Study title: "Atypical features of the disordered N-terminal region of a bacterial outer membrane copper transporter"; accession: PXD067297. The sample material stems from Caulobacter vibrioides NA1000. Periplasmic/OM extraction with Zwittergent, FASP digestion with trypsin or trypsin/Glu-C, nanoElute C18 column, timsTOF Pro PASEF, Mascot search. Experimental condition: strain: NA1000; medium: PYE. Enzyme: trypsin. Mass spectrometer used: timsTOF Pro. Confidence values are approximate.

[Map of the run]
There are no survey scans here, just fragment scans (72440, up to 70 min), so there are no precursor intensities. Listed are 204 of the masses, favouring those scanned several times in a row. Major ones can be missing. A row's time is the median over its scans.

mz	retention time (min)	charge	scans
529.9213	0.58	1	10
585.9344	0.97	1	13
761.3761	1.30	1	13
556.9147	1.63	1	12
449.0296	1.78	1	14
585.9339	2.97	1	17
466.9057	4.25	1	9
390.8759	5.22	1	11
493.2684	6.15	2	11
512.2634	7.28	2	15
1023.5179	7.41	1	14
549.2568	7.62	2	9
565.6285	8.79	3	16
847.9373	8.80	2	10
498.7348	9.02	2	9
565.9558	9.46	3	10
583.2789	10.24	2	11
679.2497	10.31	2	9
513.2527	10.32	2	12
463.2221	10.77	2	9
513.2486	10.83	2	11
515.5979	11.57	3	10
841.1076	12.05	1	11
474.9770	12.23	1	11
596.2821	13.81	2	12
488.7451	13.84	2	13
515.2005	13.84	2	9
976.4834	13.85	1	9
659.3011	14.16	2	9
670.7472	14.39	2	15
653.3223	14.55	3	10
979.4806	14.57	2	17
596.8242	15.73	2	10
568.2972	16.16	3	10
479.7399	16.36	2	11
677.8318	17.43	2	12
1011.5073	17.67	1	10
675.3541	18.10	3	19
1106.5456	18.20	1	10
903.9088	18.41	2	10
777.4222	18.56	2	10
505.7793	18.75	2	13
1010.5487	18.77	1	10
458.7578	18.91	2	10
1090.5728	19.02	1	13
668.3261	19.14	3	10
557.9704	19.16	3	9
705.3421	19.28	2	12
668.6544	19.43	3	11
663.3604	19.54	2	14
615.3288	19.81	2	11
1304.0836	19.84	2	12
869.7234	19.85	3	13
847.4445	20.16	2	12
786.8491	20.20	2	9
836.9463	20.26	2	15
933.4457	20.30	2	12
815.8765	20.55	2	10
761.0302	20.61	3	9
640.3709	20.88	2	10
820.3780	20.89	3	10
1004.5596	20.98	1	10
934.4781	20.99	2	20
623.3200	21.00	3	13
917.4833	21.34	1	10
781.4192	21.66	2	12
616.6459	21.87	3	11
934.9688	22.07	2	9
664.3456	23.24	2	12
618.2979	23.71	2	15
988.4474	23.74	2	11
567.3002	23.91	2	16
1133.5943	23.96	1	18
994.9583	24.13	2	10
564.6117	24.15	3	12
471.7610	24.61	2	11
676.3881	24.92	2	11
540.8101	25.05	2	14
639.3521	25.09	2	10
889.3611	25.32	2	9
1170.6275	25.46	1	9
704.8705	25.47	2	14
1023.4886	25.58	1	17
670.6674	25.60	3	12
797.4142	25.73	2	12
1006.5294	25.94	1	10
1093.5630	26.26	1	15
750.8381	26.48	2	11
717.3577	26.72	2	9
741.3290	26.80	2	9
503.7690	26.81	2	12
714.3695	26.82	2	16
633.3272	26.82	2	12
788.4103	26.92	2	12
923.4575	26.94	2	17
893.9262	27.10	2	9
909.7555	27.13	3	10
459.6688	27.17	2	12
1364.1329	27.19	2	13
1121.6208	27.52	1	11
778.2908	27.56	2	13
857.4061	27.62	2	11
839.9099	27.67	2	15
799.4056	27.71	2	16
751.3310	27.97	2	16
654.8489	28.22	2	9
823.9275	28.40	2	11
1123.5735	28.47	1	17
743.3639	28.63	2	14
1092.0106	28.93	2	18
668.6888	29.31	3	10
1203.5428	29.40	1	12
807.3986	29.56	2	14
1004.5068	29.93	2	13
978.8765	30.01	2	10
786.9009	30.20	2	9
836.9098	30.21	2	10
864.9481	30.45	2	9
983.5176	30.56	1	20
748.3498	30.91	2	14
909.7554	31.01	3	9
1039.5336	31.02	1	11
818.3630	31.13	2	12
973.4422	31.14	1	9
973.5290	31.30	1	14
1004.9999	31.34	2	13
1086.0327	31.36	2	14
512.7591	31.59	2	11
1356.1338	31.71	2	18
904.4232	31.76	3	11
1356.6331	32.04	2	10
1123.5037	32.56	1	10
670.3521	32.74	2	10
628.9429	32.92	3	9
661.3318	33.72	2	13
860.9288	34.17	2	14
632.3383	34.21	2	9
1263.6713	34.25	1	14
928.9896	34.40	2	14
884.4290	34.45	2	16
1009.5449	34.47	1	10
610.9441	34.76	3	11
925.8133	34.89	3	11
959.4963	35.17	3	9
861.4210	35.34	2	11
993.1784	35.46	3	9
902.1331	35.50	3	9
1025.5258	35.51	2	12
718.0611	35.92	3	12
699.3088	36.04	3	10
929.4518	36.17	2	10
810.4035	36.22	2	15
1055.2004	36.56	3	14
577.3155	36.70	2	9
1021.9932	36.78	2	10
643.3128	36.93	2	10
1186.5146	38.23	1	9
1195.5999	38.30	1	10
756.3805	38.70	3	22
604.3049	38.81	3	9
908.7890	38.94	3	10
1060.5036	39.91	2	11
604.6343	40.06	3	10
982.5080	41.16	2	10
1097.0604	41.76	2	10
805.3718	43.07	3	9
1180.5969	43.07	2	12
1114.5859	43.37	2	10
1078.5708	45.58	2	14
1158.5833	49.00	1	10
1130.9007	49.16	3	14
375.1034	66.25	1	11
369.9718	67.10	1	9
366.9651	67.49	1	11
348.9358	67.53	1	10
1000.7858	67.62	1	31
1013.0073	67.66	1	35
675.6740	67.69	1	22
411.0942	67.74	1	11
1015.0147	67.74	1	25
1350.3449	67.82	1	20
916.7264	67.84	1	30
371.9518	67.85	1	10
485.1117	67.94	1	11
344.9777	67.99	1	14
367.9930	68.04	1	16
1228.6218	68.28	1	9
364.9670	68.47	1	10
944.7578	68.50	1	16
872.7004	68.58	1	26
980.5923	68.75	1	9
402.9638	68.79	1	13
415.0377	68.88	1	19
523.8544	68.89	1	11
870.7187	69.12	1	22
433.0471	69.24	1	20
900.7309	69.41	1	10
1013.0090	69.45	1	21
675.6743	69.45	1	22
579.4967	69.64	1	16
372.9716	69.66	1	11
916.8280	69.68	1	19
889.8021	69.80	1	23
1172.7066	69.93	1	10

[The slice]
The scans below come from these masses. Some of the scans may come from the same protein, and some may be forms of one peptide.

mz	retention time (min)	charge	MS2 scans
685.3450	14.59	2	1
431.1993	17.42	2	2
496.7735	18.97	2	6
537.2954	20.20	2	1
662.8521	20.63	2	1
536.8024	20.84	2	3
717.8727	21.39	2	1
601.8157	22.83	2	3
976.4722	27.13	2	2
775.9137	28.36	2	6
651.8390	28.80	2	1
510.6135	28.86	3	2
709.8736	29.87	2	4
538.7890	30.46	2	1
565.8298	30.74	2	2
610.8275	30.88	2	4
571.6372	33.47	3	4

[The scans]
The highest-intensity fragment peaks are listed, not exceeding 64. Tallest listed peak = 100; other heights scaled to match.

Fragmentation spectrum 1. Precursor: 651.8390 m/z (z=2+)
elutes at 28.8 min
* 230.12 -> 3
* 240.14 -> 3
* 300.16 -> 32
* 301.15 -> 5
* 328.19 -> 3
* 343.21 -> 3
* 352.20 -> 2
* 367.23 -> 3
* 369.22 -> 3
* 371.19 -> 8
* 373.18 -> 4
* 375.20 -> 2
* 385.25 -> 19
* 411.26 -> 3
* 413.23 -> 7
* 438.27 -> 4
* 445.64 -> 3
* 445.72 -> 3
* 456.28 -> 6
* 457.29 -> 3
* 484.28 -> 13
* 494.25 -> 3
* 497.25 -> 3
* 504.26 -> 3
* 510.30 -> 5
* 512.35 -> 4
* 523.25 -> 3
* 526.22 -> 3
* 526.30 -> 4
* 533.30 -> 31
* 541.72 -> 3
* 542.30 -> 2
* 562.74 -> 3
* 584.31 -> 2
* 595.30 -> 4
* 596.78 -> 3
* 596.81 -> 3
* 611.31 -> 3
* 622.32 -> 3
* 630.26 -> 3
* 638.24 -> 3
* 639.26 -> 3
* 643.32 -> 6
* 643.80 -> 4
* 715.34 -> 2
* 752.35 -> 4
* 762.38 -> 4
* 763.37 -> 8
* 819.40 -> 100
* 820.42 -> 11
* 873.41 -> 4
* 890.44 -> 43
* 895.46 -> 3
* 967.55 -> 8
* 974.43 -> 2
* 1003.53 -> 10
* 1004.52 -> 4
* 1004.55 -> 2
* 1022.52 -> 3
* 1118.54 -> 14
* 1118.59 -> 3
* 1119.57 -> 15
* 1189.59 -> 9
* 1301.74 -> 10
Top candidate: LADIAGNDPAAFK (prob. 99%)
Matched peaks:
533.30: y5
762.38: y7
819.40: y8
890.44: y9
445.72: y9²⁺
1003.53: y10
1118.54: y11
1189.59: y12
595.30: y12²⁺
300.16: b3
413.23: b4
484.28: b5
373.18: y7-NH3²⁺
873.41: y9-NH3
752.35: b8-H2O
385.25: a4
456.28: a5
643.32: precursor-NH3²⁺
371.19: int. ADIA

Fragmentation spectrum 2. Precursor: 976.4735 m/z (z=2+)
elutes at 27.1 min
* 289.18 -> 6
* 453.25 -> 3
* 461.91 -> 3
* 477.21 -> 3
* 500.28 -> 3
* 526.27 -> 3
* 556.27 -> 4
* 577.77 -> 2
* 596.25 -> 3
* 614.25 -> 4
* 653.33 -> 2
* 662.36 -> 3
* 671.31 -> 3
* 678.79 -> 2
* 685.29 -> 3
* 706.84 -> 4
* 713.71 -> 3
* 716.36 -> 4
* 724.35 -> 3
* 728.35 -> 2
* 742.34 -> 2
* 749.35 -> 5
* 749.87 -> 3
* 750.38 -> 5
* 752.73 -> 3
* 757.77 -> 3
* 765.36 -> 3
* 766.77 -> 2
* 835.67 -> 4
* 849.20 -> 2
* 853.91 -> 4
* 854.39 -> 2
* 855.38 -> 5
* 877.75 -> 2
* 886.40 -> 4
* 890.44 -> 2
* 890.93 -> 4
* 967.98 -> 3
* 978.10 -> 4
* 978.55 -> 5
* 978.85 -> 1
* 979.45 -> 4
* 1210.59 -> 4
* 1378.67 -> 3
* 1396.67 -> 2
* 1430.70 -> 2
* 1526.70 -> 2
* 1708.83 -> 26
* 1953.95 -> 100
Top candidate: ATAPNTWDLKDSEAYAAK (prob. 90%)
Matched peaks:
289.18: y3
854.39: y8
1210.59: y11
1396.67: y12
1708.83: y15
890.44: y16²⁺
556.27: b6
742.34: b7
1378.67: y12-H2O
724.35: b7-H2O
967.98: precursor-NH3²⁺
614.25: int. PNTWD

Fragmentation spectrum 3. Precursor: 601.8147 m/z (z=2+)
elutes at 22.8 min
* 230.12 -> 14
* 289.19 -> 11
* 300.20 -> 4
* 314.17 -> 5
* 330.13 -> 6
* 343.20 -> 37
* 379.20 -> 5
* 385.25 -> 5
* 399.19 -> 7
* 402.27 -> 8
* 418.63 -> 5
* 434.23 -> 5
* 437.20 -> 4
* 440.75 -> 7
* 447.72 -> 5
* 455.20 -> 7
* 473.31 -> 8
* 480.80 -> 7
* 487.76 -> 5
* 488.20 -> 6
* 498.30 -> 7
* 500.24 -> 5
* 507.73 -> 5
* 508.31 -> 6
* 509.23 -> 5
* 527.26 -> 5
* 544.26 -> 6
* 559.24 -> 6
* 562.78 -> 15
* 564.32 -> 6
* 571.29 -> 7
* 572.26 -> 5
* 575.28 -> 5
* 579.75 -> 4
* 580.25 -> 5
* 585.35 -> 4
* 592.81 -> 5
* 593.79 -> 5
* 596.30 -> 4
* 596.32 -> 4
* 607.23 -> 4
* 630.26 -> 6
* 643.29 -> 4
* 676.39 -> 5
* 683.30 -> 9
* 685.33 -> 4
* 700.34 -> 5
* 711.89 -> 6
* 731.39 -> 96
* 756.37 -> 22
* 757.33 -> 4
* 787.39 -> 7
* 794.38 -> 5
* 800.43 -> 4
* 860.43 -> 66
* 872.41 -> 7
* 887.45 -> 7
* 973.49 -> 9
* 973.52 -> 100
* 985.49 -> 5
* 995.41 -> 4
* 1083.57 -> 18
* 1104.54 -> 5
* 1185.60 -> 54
Top candidate: TQLEQ[+0.9840]EALAAK (prob. 98%)
Matched peaks:
289.19: y3
402.27: y4
473.31: y5
731.39: y7
860.43: y8
973.52: y9
230.12: b2
343.20: b3
985.49: b9
1083.57: y10-H2O
592.81: precursor-H2O²⁺
314.17: int. EAL

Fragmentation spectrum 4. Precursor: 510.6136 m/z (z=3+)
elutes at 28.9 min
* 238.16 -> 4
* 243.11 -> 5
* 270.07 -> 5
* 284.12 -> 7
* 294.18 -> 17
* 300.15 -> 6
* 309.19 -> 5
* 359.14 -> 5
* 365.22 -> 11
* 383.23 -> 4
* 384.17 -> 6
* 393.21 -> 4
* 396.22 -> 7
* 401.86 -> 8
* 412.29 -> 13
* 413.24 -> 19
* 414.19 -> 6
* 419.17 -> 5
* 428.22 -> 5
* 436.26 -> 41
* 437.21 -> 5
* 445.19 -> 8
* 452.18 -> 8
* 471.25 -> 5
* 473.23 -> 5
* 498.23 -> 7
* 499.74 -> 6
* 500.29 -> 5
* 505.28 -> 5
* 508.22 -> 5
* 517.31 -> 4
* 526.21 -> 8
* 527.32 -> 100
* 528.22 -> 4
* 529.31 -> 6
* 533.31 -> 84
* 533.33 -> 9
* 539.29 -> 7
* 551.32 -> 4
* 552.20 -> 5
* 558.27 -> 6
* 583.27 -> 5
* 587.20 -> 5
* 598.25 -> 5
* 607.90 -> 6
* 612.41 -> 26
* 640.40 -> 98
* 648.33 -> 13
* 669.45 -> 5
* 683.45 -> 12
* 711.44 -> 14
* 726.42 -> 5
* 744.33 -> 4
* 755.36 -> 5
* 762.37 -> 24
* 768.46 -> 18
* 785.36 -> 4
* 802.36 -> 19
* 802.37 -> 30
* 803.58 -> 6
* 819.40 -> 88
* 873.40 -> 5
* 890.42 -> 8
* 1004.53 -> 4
Compared with scan 1, this peptide measures about 227.16 Da heavier. Shared peaks include that scan's y5, y7 and y8. Moved by the same mass: that scan's b3 to 527.32 (b5 here), b4 to 640.40 (b6 here), b5 to 711.44 (b7 here).
Top candidate: KVLADIAGNDPAAFK (prob. 99%)
Matched peaks:
294.18: y2
436.26: y4
533.31: y5
648.33: y6
762.37: y7
819.40: y8
412.29: b4
527.32: b5
640.40: b6
711.44: b7
768.46: b8
802.37: y8-NH3
873.40: y9-NH3
437.21: y9-NH3²⁺
612.41: a6
683.45: a7
284.12: int. DPA
300.15: int. LAD
413.24: int. LADI

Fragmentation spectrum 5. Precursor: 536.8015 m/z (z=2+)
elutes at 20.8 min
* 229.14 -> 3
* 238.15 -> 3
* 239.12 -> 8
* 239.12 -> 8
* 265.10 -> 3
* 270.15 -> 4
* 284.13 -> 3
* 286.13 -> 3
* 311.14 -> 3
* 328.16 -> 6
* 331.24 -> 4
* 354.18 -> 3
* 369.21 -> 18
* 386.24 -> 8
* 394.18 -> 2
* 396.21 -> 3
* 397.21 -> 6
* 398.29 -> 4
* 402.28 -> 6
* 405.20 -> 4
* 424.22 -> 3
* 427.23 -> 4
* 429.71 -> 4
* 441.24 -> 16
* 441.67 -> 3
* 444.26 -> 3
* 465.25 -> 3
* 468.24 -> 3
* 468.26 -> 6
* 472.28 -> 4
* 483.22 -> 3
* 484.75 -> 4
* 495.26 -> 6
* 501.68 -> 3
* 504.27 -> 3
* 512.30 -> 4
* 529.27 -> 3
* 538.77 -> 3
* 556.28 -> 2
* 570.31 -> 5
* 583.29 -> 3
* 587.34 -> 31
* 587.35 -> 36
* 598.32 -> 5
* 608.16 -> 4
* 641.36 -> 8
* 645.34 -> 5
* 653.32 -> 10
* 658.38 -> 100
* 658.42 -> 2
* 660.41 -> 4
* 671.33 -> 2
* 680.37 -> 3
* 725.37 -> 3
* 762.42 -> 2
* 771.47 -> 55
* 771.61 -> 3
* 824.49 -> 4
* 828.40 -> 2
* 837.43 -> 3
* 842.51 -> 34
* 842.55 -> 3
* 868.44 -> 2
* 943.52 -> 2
Top candidate: ETALANAAIAK (prob. 99%)
Matched peaks:
331.24: y3
402.28: y4
587.35: y6
658.38: y7
771.47: y8
386.24: y8²⁺
842.51: y9
472.28: y10²⁺
671.33: b7
641.36: y7-NH3
284.13: b3-H2O
397.21: b4-H2O
468.24: b5-H2O
653.32: b7-H2O

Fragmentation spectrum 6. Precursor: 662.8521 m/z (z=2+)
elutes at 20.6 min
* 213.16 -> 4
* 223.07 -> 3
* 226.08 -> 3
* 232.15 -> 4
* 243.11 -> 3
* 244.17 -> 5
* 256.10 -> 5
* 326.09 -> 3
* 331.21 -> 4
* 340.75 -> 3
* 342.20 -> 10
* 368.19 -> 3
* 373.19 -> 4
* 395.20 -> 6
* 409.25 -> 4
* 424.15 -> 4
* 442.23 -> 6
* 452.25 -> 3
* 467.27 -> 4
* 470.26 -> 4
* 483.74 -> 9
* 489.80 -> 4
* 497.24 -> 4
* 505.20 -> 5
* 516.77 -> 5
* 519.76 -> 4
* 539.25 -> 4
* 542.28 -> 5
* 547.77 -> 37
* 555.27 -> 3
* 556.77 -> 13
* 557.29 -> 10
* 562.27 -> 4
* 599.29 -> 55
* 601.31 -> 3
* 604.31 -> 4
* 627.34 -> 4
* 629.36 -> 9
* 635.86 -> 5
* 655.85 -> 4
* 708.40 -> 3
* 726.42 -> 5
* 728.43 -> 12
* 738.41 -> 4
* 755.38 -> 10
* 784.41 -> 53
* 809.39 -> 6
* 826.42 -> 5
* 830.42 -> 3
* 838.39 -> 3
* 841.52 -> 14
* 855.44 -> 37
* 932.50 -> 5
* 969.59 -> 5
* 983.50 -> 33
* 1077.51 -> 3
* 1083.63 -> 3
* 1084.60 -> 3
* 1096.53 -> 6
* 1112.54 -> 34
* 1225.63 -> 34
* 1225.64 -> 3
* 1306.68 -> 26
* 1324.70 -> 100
Top candidate: VLEQAK[+57.0215]GFYGR (prob. 90%)
Matched peaks:
395.20: y3
542.28: y4
599.29: y5
784.41: y6
855.44: y7
983.50: y8
1112.54: y9
556.77: y9²⁺
1225.63: y10
213.16: b2
342.20: b3
470.26: b4
726.42: b6
483.74: y8-NH3²⁺
547.77: y9-H2O²⁺
604.31: y10-H2O²⁺
452.25: b4-H2O
708.40: b6-H2O
1324.70: precursor
442.23: int. LEQA

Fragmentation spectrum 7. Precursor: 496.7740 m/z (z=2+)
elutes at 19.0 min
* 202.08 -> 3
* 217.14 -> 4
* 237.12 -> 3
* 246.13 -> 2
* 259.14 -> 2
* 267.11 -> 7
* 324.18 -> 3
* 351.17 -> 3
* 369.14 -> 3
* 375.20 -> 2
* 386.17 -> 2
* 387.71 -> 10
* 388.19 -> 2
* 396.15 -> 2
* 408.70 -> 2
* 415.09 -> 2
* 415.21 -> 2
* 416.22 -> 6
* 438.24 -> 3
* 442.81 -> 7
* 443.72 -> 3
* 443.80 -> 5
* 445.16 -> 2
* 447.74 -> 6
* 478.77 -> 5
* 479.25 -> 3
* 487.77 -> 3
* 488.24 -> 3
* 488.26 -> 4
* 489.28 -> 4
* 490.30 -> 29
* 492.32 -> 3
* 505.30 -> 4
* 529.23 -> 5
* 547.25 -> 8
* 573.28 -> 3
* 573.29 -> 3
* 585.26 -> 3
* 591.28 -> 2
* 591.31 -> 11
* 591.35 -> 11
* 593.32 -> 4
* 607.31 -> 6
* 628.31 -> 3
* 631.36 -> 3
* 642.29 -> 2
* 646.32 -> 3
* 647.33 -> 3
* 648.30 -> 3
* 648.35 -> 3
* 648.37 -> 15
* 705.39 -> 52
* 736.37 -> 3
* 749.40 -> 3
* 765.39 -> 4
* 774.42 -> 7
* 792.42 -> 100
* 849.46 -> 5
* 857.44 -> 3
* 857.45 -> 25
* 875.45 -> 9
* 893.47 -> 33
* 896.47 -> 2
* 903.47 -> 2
Top candidate: VTSGGTPFVK (prob. 99%)
Matched peaks:
490.30: y4
591.35: y5
648.37: y6
705.39: y7
792.42: y8
893.47: y9
774.42: y8-H2O
387.71: y8-H2O²⁺
438.24: y9-H2O²⁺
487.77: precursor-H2O²⁺
488.26: precursor-NH3²⁺
202.08: int. SGG

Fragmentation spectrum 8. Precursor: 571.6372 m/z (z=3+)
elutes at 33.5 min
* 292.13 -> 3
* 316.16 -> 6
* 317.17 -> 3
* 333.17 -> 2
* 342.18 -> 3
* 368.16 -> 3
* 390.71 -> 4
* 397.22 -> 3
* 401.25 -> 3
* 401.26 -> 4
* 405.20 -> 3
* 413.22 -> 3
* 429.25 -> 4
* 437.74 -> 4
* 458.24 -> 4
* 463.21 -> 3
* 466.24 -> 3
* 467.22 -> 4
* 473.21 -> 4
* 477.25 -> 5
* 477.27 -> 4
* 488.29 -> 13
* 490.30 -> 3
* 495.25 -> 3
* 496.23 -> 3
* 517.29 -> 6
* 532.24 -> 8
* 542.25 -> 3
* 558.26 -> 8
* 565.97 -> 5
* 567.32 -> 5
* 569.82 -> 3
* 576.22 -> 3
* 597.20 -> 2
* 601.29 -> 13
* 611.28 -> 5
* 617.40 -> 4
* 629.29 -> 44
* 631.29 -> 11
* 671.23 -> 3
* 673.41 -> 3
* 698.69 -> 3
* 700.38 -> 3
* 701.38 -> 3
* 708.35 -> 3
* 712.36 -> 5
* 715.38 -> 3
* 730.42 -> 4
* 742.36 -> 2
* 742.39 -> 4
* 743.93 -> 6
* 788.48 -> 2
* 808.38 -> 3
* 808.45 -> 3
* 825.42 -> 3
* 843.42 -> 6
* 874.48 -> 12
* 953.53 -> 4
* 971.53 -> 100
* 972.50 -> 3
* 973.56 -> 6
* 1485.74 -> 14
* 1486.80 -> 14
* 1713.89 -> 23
Top candidate: PESPFAIPSGNKPPFK (prob. 99%)
Matched peaks:
488.29: y4
730.42: y6
874.48: y8
437.74: y8²⁺
971.53: y9
700.38: y13²⁺
1486.80: y14
558.26: b5
629.29: b6
742.39: b7
953.53: y9-H2O
477.27: y9-H2O²⁺
569.82: y11-NH3²⁺
611.28: b6-H2O
601.29: a6
565.97: precursor-NH3³⁺
342.18: int. PPF
397.22: int. GNKP
429.25: int. PFAI

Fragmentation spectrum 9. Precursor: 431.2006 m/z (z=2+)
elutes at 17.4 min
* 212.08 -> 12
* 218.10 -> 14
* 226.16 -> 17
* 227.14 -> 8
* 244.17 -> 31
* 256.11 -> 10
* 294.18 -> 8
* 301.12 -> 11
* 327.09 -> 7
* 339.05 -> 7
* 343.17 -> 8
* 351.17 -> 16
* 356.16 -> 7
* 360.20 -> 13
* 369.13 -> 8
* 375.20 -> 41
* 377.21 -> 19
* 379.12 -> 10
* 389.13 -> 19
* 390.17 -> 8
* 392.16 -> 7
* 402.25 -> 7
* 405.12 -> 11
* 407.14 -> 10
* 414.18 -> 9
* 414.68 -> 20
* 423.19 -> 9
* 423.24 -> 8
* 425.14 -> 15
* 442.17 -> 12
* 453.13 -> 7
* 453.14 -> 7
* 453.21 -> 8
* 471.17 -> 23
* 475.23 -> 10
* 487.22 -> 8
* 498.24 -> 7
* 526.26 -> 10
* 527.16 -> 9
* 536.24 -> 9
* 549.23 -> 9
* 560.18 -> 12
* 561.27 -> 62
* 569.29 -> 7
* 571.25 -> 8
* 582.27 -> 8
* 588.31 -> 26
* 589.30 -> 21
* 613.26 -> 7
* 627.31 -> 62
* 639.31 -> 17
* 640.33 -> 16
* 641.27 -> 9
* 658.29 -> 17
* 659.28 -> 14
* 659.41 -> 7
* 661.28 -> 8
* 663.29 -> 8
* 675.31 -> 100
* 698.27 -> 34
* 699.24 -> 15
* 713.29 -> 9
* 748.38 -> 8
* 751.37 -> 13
Top candidate: WNGEMPK (prob. 90%)
Matched peaks:
244.17: y2
375.20: y3
561.27: y5
675.31: y6
227.14: y2-NH3
487.22: y4-NH3
658.29: y6-NH3
698.27: b6-NH3
301.12: int. NGE

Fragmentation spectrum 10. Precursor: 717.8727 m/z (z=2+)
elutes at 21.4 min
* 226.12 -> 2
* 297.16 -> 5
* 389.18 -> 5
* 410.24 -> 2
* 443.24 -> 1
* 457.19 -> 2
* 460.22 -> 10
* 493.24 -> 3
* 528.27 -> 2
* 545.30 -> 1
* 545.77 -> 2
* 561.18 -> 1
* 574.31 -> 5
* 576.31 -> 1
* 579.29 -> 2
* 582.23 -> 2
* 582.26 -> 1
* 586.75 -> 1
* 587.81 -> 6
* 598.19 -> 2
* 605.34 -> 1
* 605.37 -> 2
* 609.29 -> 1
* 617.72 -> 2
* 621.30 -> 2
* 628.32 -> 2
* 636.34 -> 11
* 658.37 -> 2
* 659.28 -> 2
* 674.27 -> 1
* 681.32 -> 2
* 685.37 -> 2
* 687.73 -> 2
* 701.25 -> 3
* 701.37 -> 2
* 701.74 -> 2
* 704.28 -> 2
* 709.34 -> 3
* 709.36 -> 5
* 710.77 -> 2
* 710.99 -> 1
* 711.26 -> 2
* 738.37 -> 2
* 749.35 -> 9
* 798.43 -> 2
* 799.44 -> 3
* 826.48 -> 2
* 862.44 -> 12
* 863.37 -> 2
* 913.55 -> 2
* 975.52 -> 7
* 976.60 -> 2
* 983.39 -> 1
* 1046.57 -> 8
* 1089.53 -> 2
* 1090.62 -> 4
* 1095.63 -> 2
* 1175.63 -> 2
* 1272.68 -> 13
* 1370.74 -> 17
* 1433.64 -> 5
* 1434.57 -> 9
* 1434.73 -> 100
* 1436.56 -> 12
Top candidate: YPQAIIQQM[+15.9949]QAK (prob. 99%)
Matched peaks:
493.24: y4
621.30: y5
749.35: y6
862.44: y7
975.52: y8
1046.57: y9
587.81: y10²⁺
636.34: y11²⁺
389.18: b3
460.22: b4
1089.53: b9
579.29: y10-NH3²⁺
709.36: precursor-NH3²⁺
1434.73: precursor

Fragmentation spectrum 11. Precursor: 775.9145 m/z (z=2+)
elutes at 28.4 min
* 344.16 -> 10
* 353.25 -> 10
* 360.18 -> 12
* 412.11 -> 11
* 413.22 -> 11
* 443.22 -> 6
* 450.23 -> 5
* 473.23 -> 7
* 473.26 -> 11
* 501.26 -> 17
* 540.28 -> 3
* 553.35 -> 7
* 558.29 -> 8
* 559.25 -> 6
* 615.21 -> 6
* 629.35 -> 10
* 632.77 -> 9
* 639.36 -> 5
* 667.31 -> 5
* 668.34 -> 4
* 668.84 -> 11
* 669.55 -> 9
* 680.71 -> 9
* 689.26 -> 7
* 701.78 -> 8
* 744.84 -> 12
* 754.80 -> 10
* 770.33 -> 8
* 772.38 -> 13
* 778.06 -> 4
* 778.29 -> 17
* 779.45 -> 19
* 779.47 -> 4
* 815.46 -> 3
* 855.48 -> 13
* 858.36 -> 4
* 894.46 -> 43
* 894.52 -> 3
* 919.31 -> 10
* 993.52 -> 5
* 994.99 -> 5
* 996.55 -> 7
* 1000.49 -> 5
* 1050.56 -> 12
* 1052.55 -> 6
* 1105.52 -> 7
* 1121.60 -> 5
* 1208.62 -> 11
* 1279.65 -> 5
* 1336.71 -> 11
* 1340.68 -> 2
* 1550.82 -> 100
Top candidate: TLGASAGVDPEPLPAR (prob. 99%)
Matched peaks:
553.35: y5
779.45: y7
894.46: y8
993.52: y9
1050.56: y10
1121.60: y11
1279.65: y13
668.84: y14²⁺
501.26: b6
558.29: b7
772.38: b9
1208.62: b13
540.28: b7-H2O
639.36: b8-H2O
1550.82: precursor

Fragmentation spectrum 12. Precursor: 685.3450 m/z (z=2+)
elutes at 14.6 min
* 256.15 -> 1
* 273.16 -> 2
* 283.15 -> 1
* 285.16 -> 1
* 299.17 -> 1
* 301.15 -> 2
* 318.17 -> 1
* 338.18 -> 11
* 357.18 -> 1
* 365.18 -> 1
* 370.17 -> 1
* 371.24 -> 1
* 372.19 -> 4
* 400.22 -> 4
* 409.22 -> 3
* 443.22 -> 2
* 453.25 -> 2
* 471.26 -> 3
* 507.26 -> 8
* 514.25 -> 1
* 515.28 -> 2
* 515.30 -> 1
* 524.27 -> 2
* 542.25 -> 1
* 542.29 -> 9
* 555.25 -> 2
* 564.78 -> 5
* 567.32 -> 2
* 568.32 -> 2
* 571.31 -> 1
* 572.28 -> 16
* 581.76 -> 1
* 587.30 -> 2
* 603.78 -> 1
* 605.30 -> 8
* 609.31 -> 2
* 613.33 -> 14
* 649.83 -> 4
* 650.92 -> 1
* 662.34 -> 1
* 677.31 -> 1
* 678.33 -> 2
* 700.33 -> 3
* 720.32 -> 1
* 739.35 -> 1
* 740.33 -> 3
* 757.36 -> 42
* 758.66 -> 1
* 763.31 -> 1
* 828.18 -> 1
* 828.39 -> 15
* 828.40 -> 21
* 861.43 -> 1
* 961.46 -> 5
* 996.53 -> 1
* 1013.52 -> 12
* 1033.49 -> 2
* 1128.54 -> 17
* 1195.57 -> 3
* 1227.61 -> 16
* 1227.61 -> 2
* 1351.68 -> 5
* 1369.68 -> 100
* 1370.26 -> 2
Top candidate: AAVDK[+57.0215]AGQYAYR (prob. 90%)
Matched peaks:
338.18: y2
409.22: y3
572.28: y4
700.33: y5
757.36: y6
828.40: y7
1013.52: y8
507.26: y8²⁺
1128.54: y9
564.78: y9²⁺
1227.61: y10
649.83: y11²⁺
357.18: b4
542.29: b5
613.33: b6
961.46: b9
1195.57: b11
555.25: y4-NH3
740.33: y6-NH3
605.30: y10-H2O²⁺
524.27: b5-H2O
1369.68: precursor
372.19: int. DK[+57.0215]A
400.22: int. VDK[+57.0215]

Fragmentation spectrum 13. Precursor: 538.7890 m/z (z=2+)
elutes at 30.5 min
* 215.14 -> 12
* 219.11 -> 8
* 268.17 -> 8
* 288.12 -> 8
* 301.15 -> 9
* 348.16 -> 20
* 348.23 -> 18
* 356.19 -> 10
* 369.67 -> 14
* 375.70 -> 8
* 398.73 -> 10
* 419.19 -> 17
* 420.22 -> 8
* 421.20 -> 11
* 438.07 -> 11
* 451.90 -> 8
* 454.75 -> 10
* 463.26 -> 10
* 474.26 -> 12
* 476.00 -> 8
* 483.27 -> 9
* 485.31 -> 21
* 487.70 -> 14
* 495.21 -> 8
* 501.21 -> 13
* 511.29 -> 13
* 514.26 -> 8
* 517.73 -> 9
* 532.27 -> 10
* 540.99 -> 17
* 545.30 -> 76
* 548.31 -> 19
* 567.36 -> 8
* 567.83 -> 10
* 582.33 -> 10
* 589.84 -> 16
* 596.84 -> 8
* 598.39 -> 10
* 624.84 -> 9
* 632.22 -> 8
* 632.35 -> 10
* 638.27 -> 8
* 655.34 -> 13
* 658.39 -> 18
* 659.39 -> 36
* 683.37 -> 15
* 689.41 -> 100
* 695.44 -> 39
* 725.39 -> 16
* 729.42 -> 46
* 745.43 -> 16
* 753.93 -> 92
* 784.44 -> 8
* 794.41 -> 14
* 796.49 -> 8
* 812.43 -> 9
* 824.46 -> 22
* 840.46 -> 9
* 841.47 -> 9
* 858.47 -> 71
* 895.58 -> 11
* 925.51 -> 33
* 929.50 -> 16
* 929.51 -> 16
Top candidate: FAEAIAGLER (prob. 99%)
Matched peaks:
474.26: y4
545.30: y5
658.39: y6
729.42: y7
858.47: y8
929.51: y9
219.11: b2
348.16: b3
419.19: b4
532.27: b5
840.46: y8-H2O
514.26: b5-H2O

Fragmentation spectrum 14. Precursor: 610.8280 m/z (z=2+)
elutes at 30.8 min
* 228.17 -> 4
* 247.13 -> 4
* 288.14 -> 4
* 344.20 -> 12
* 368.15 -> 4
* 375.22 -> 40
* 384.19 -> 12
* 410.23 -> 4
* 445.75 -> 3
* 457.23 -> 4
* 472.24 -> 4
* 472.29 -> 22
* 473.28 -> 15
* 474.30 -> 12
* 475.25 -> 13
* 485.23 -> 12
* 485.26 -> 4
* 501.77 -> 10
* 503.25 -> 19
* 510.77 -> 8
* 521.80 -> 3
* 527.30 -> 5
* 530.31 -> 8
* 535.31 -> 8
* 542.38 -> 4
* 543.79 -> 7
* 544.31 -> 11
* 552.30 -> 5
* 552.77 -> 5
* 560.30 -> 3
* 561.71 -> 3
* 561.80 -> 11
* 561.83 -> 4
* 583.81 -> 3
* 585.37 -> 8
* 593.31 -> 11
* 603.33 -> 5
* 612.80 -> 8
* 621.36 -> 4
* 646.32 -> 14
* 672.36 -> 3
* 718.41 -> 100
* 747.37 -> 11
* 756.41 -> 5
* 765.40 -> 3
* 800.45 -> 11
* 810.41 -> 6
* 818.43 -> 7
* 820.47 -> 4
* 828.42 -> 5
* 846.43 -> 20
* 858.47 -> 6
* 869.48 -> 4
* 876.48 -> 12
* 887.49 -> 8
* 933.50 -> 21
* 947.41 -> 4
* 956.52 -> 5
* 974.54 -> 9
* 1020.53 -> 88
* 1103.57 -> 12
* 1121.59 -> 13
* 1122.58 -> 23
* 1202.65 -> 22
Relative to scan 7, the neutral mass is about 228.11 Da heavier. Shifted by that mass: scan 7's y4 to 718.41 (y6 here), y6 to 876.48 (y8 here), y7 to 933.50 (y9 here), y8 to 1020.53 (y10 here), y9 to 1121.59 (y11 here).
Top candidate: VTSGGTPFVKID (prob. 99%)
Matched peaks:
247.13: y2
375.22: y3
474.30: y4
621.36: y5
718.41: y6
410.23: y7²⁺
876.48: y8
933.50: y9
1020.53: y10
510.77: y10²⁺
1121.59: y11
503.25: b6
747.37: b8
846.43: b9
974.54: b10
544.31: b11²⁺
858.47: y8-H2O
501.77: y10-H2O²⁺
1103.57: y11-H2O
552.77: y11-NH3²⁺
384.19: b5-H2O
485.23: b6-H2O
828.42: b9-H2O
956.52: b10-H2O
535.31: b11-H2O²⁺
475.25: a6
228.17: int. VK
344.20: int. PFV
472.29: int. PFVK

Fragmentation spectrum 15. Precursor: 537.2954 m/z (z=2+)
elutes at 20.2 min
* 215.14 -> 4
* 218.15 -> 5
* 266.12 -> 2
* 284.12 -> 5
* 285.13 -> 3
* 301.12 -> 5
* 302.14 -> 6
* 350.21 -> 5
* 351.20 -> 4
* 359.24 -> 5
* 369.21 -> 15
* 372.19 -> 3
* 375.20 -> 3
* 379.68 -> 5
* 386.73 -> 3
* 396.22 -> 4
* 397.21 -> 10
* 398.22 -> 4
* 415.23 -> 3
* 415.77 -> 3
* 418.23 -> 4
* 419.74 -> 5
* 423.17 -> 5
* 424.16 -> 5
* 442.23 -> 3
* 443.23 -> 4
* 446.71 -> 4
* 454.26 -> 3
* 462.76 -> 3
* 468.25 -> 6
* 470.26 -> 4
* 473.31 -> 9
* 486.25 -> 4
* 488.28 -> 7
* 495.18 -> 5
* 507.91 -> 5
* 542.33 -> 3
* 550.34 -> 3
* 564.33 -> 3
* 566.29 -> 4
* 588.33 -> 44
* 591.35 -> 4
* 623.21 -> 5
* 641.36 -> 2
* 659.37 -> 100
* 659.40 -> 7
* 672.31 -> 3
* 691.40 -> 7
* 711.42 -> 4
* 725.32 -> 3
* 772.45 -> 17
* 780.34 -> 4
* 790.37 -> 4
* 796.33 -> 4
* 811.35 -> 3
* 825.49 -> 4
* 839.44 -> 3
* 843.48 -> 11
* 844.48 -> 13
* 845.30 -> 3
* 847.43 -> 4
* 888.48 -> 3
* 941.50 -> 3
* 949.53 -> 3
Relative to scan 5, this peptide measures about 0.99 Da heavier. Moved by the same mass, divided by the ion's charge: that scan's b7 to 672.31, y6 to 588.33, y7 to 659.37, y8 to 772.45, y8²⁺ to 386.73.
Top candidate: ETALAN[+0.9840]AAIAK (prob. 99%)
Matched peaks:
473.31: y5
588.33: y6
659.37: y7
772.45: y8
386.73: y8²⁺
843.48: y9
302.14: b3
415.23: b4
486.25: b5
672.31: b7
284.12: b3-H2O
397.21: b4-H2O
468.25: b5-H2O

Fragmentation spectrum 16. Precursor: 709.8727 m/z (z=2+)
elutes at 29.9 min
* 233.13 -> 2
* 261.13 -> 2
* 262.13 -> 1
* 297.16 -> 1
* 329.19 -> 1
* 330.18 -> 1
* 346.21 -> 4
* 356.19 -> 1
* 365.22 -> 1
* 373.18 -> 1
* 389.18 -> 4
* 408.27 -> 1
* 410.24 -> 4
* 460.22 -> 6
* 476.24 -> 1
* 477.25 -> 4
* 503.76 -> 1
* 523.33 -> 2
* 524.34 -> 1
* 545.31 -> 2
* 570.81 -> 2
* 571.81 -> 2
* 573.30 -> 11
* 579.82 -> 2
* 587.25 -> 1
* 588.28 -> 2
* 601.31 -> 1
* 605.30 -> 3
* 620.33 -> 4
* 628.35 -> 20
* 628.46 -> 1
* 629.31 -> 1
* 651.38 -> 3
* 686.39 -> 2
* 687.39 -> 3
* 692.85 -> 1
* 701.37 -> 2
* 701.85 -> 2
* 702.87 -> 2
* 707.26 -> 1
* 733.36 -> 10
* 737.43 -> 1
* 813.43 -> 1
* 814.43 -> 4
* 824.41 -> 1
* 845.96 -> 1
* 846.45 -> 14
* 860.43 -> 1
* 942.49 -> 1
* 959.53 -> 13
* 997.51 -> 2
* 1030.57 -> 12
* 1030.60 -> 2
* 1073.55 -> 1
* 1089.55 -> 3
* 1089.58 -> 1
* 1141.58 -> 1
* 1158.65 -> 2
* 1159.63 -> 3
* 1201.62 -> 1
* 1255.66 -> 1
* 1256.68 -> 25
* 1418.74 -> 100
Compared with scan 10, this peptide measures about 16.00 Da lighter. Recurring here: scan 10's b3 and b4. Moved by the same mass: that scan's y4 to 477.25, y5 to 605.30, y6 to 733.36, y7 to 846.45, y8 to 959.53.
Top candidate: YPQAIIQQMQAK (prob. 99%)
Matched peaks:
346.21: y3
477.25: y4
605.30: y5
733.36: y6
846.45: y7
959.53: y8
1030.57: y9
579.82: y10²⁺
1255.66: y11
628.35: y11²⁺
261.13: b2
389.18: b3
460.22: b4
573.30: b5
686.39: b6
814.43: b7
942.49: b8
1073.55: b9
1201.62: b10
329.19: y3-NH3
588.28: y5-NH3
545.31: a5
701.37: precursor-NH3²⁺
1418.74: precursor
297.16: int. PQA
410.24: int. PQAI
523.33: int. PQAII
651.38: int. PQAIIQ

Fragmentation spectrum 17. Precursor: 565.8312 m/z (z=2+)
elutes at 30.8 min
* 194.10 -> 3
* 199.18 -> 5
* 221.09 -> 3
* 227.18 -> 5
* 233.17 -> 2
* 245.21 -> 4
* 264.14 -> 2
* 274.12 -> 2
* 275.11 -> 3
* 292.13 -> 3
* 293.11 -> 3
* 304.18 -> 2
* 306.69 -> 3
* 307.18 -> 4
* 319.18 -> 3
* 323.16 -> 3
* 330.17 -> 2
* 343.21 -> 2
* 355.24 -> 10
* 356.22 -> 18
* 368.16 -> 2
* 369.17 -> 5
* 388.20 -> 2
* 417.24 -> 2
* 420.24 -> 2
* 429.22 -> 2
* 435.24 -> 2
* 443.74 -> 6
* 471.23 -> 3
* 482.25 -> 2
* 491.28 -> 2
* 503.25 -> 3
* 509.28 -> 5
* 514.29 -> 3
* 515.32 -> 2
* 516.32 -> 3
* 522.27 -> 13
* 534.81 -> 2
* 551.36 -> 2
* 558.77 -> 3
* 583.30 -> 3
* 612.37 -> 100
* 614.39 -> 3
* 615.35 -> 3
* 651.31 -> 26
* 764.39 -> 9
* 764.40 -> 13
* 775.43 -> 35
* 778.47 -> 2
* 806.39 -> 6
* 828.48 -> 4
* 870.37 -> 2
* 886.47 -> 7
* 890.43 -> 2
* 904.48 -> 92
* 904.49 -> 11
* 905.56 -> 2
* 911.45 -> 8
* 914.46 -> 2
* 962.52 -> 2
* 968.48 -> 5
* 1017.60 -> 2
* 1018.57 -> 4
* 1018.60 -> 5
Top candidate: IIQYPVIQ[+0.9840]R (prob. 60%); else something unlisted (prob. 40%)
Matched peaks:
417.24: y3
516.32: y4
307.18: y5²⁺
904.49: y7
509.28: y8²⁺
227.18: b2
355.24: b3
615.35: b5
199.18: a2

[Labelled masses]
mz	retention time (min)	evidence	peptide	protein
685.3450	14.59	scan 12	AAVDK[+57.0215]AGQYAYR	rplT
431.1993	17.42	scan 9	WNGEMPK	Stomatin/prohibitin-related protein (A0A0H3CA87)
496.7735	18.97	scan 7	VTSGGTPFVK	Stomatin/prohibitin-related protein (A0A0H3CA87)
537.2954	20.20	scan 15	ETALAN[+0.9840]AAIAK	Stomatin/prohibitin-related protein (A0A0H3CA87)
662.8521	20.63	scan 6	VLEQAK[+57.0215]GFYGR	rplT
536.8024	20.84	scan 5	ETALANAAIAK	Stomatin/prohibitin-related protein (A0A0H3CA87)
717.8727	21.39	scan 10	YPQAIIQQM[+15.9949]QAK	Stomatin/prohibitin-related protein (A0A0H3CA87)
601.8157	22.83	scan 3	TQLEQ[+0.9840]EALAAK	Stomatin/prohibitin-related protein (A0A0H3CA87)
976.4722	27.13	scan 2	ATAPNTWDLKDSEAYAAK	Lipoprotein (A0A0H3C6J5)
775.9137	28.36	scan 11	TLGASAGVDPEPLPAR	Stomatin/prohibitin-related protein (A0A0H3CA87)
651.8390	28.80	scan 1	LADIAGNDPAAFK	rplT
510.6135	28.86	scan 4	KVLADIAGNDPAAFK	rplT
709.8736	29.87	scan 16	YPQAIIQQMQAK	Stomatin/prohibitin-related protein (A0A0H3CA87)
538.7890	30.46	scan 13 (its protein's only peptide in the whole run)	FAEAIAGLER	Zinc-dependent metalloprotease, MMP subfamily 2 (A0A0H3CF07) (rests on one peptide)
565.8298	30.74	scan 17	IIQYPVIQ[+0.9840]R (uncertain)	Stomatin/prohibitin-related protein (A0A0H3CA87), if the peptide is right
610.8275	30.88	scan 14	VTSGGTPFVKID	Stomatin/prohibitin-related protein (A0A0H3CA87)
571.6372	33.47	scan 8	PESPFAIPSGNKPPFK	Stomatin/prohibitin-related protein (A0A0H3CA87)

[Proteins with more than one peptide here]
- Scans 1, 4, 6 and 12: 4 peptides of Large ribosomal subunit protein bL20 (rplT, B8H308). These scans cover residues 17-27, 37-48 and 93-107 of its 118 residues.
- Scans 3, 5, 7, 8, 9, 10, 11, 14, 15 and 16: 8 peptides of Stomatin/prohibitin-related protein (CCNA_02619, A0A0H3CA87). These scans cover residues 2-17, 62-77, 215-237, 243-253 and 283-301 of its 301 residues. Scan 17 may belong here too.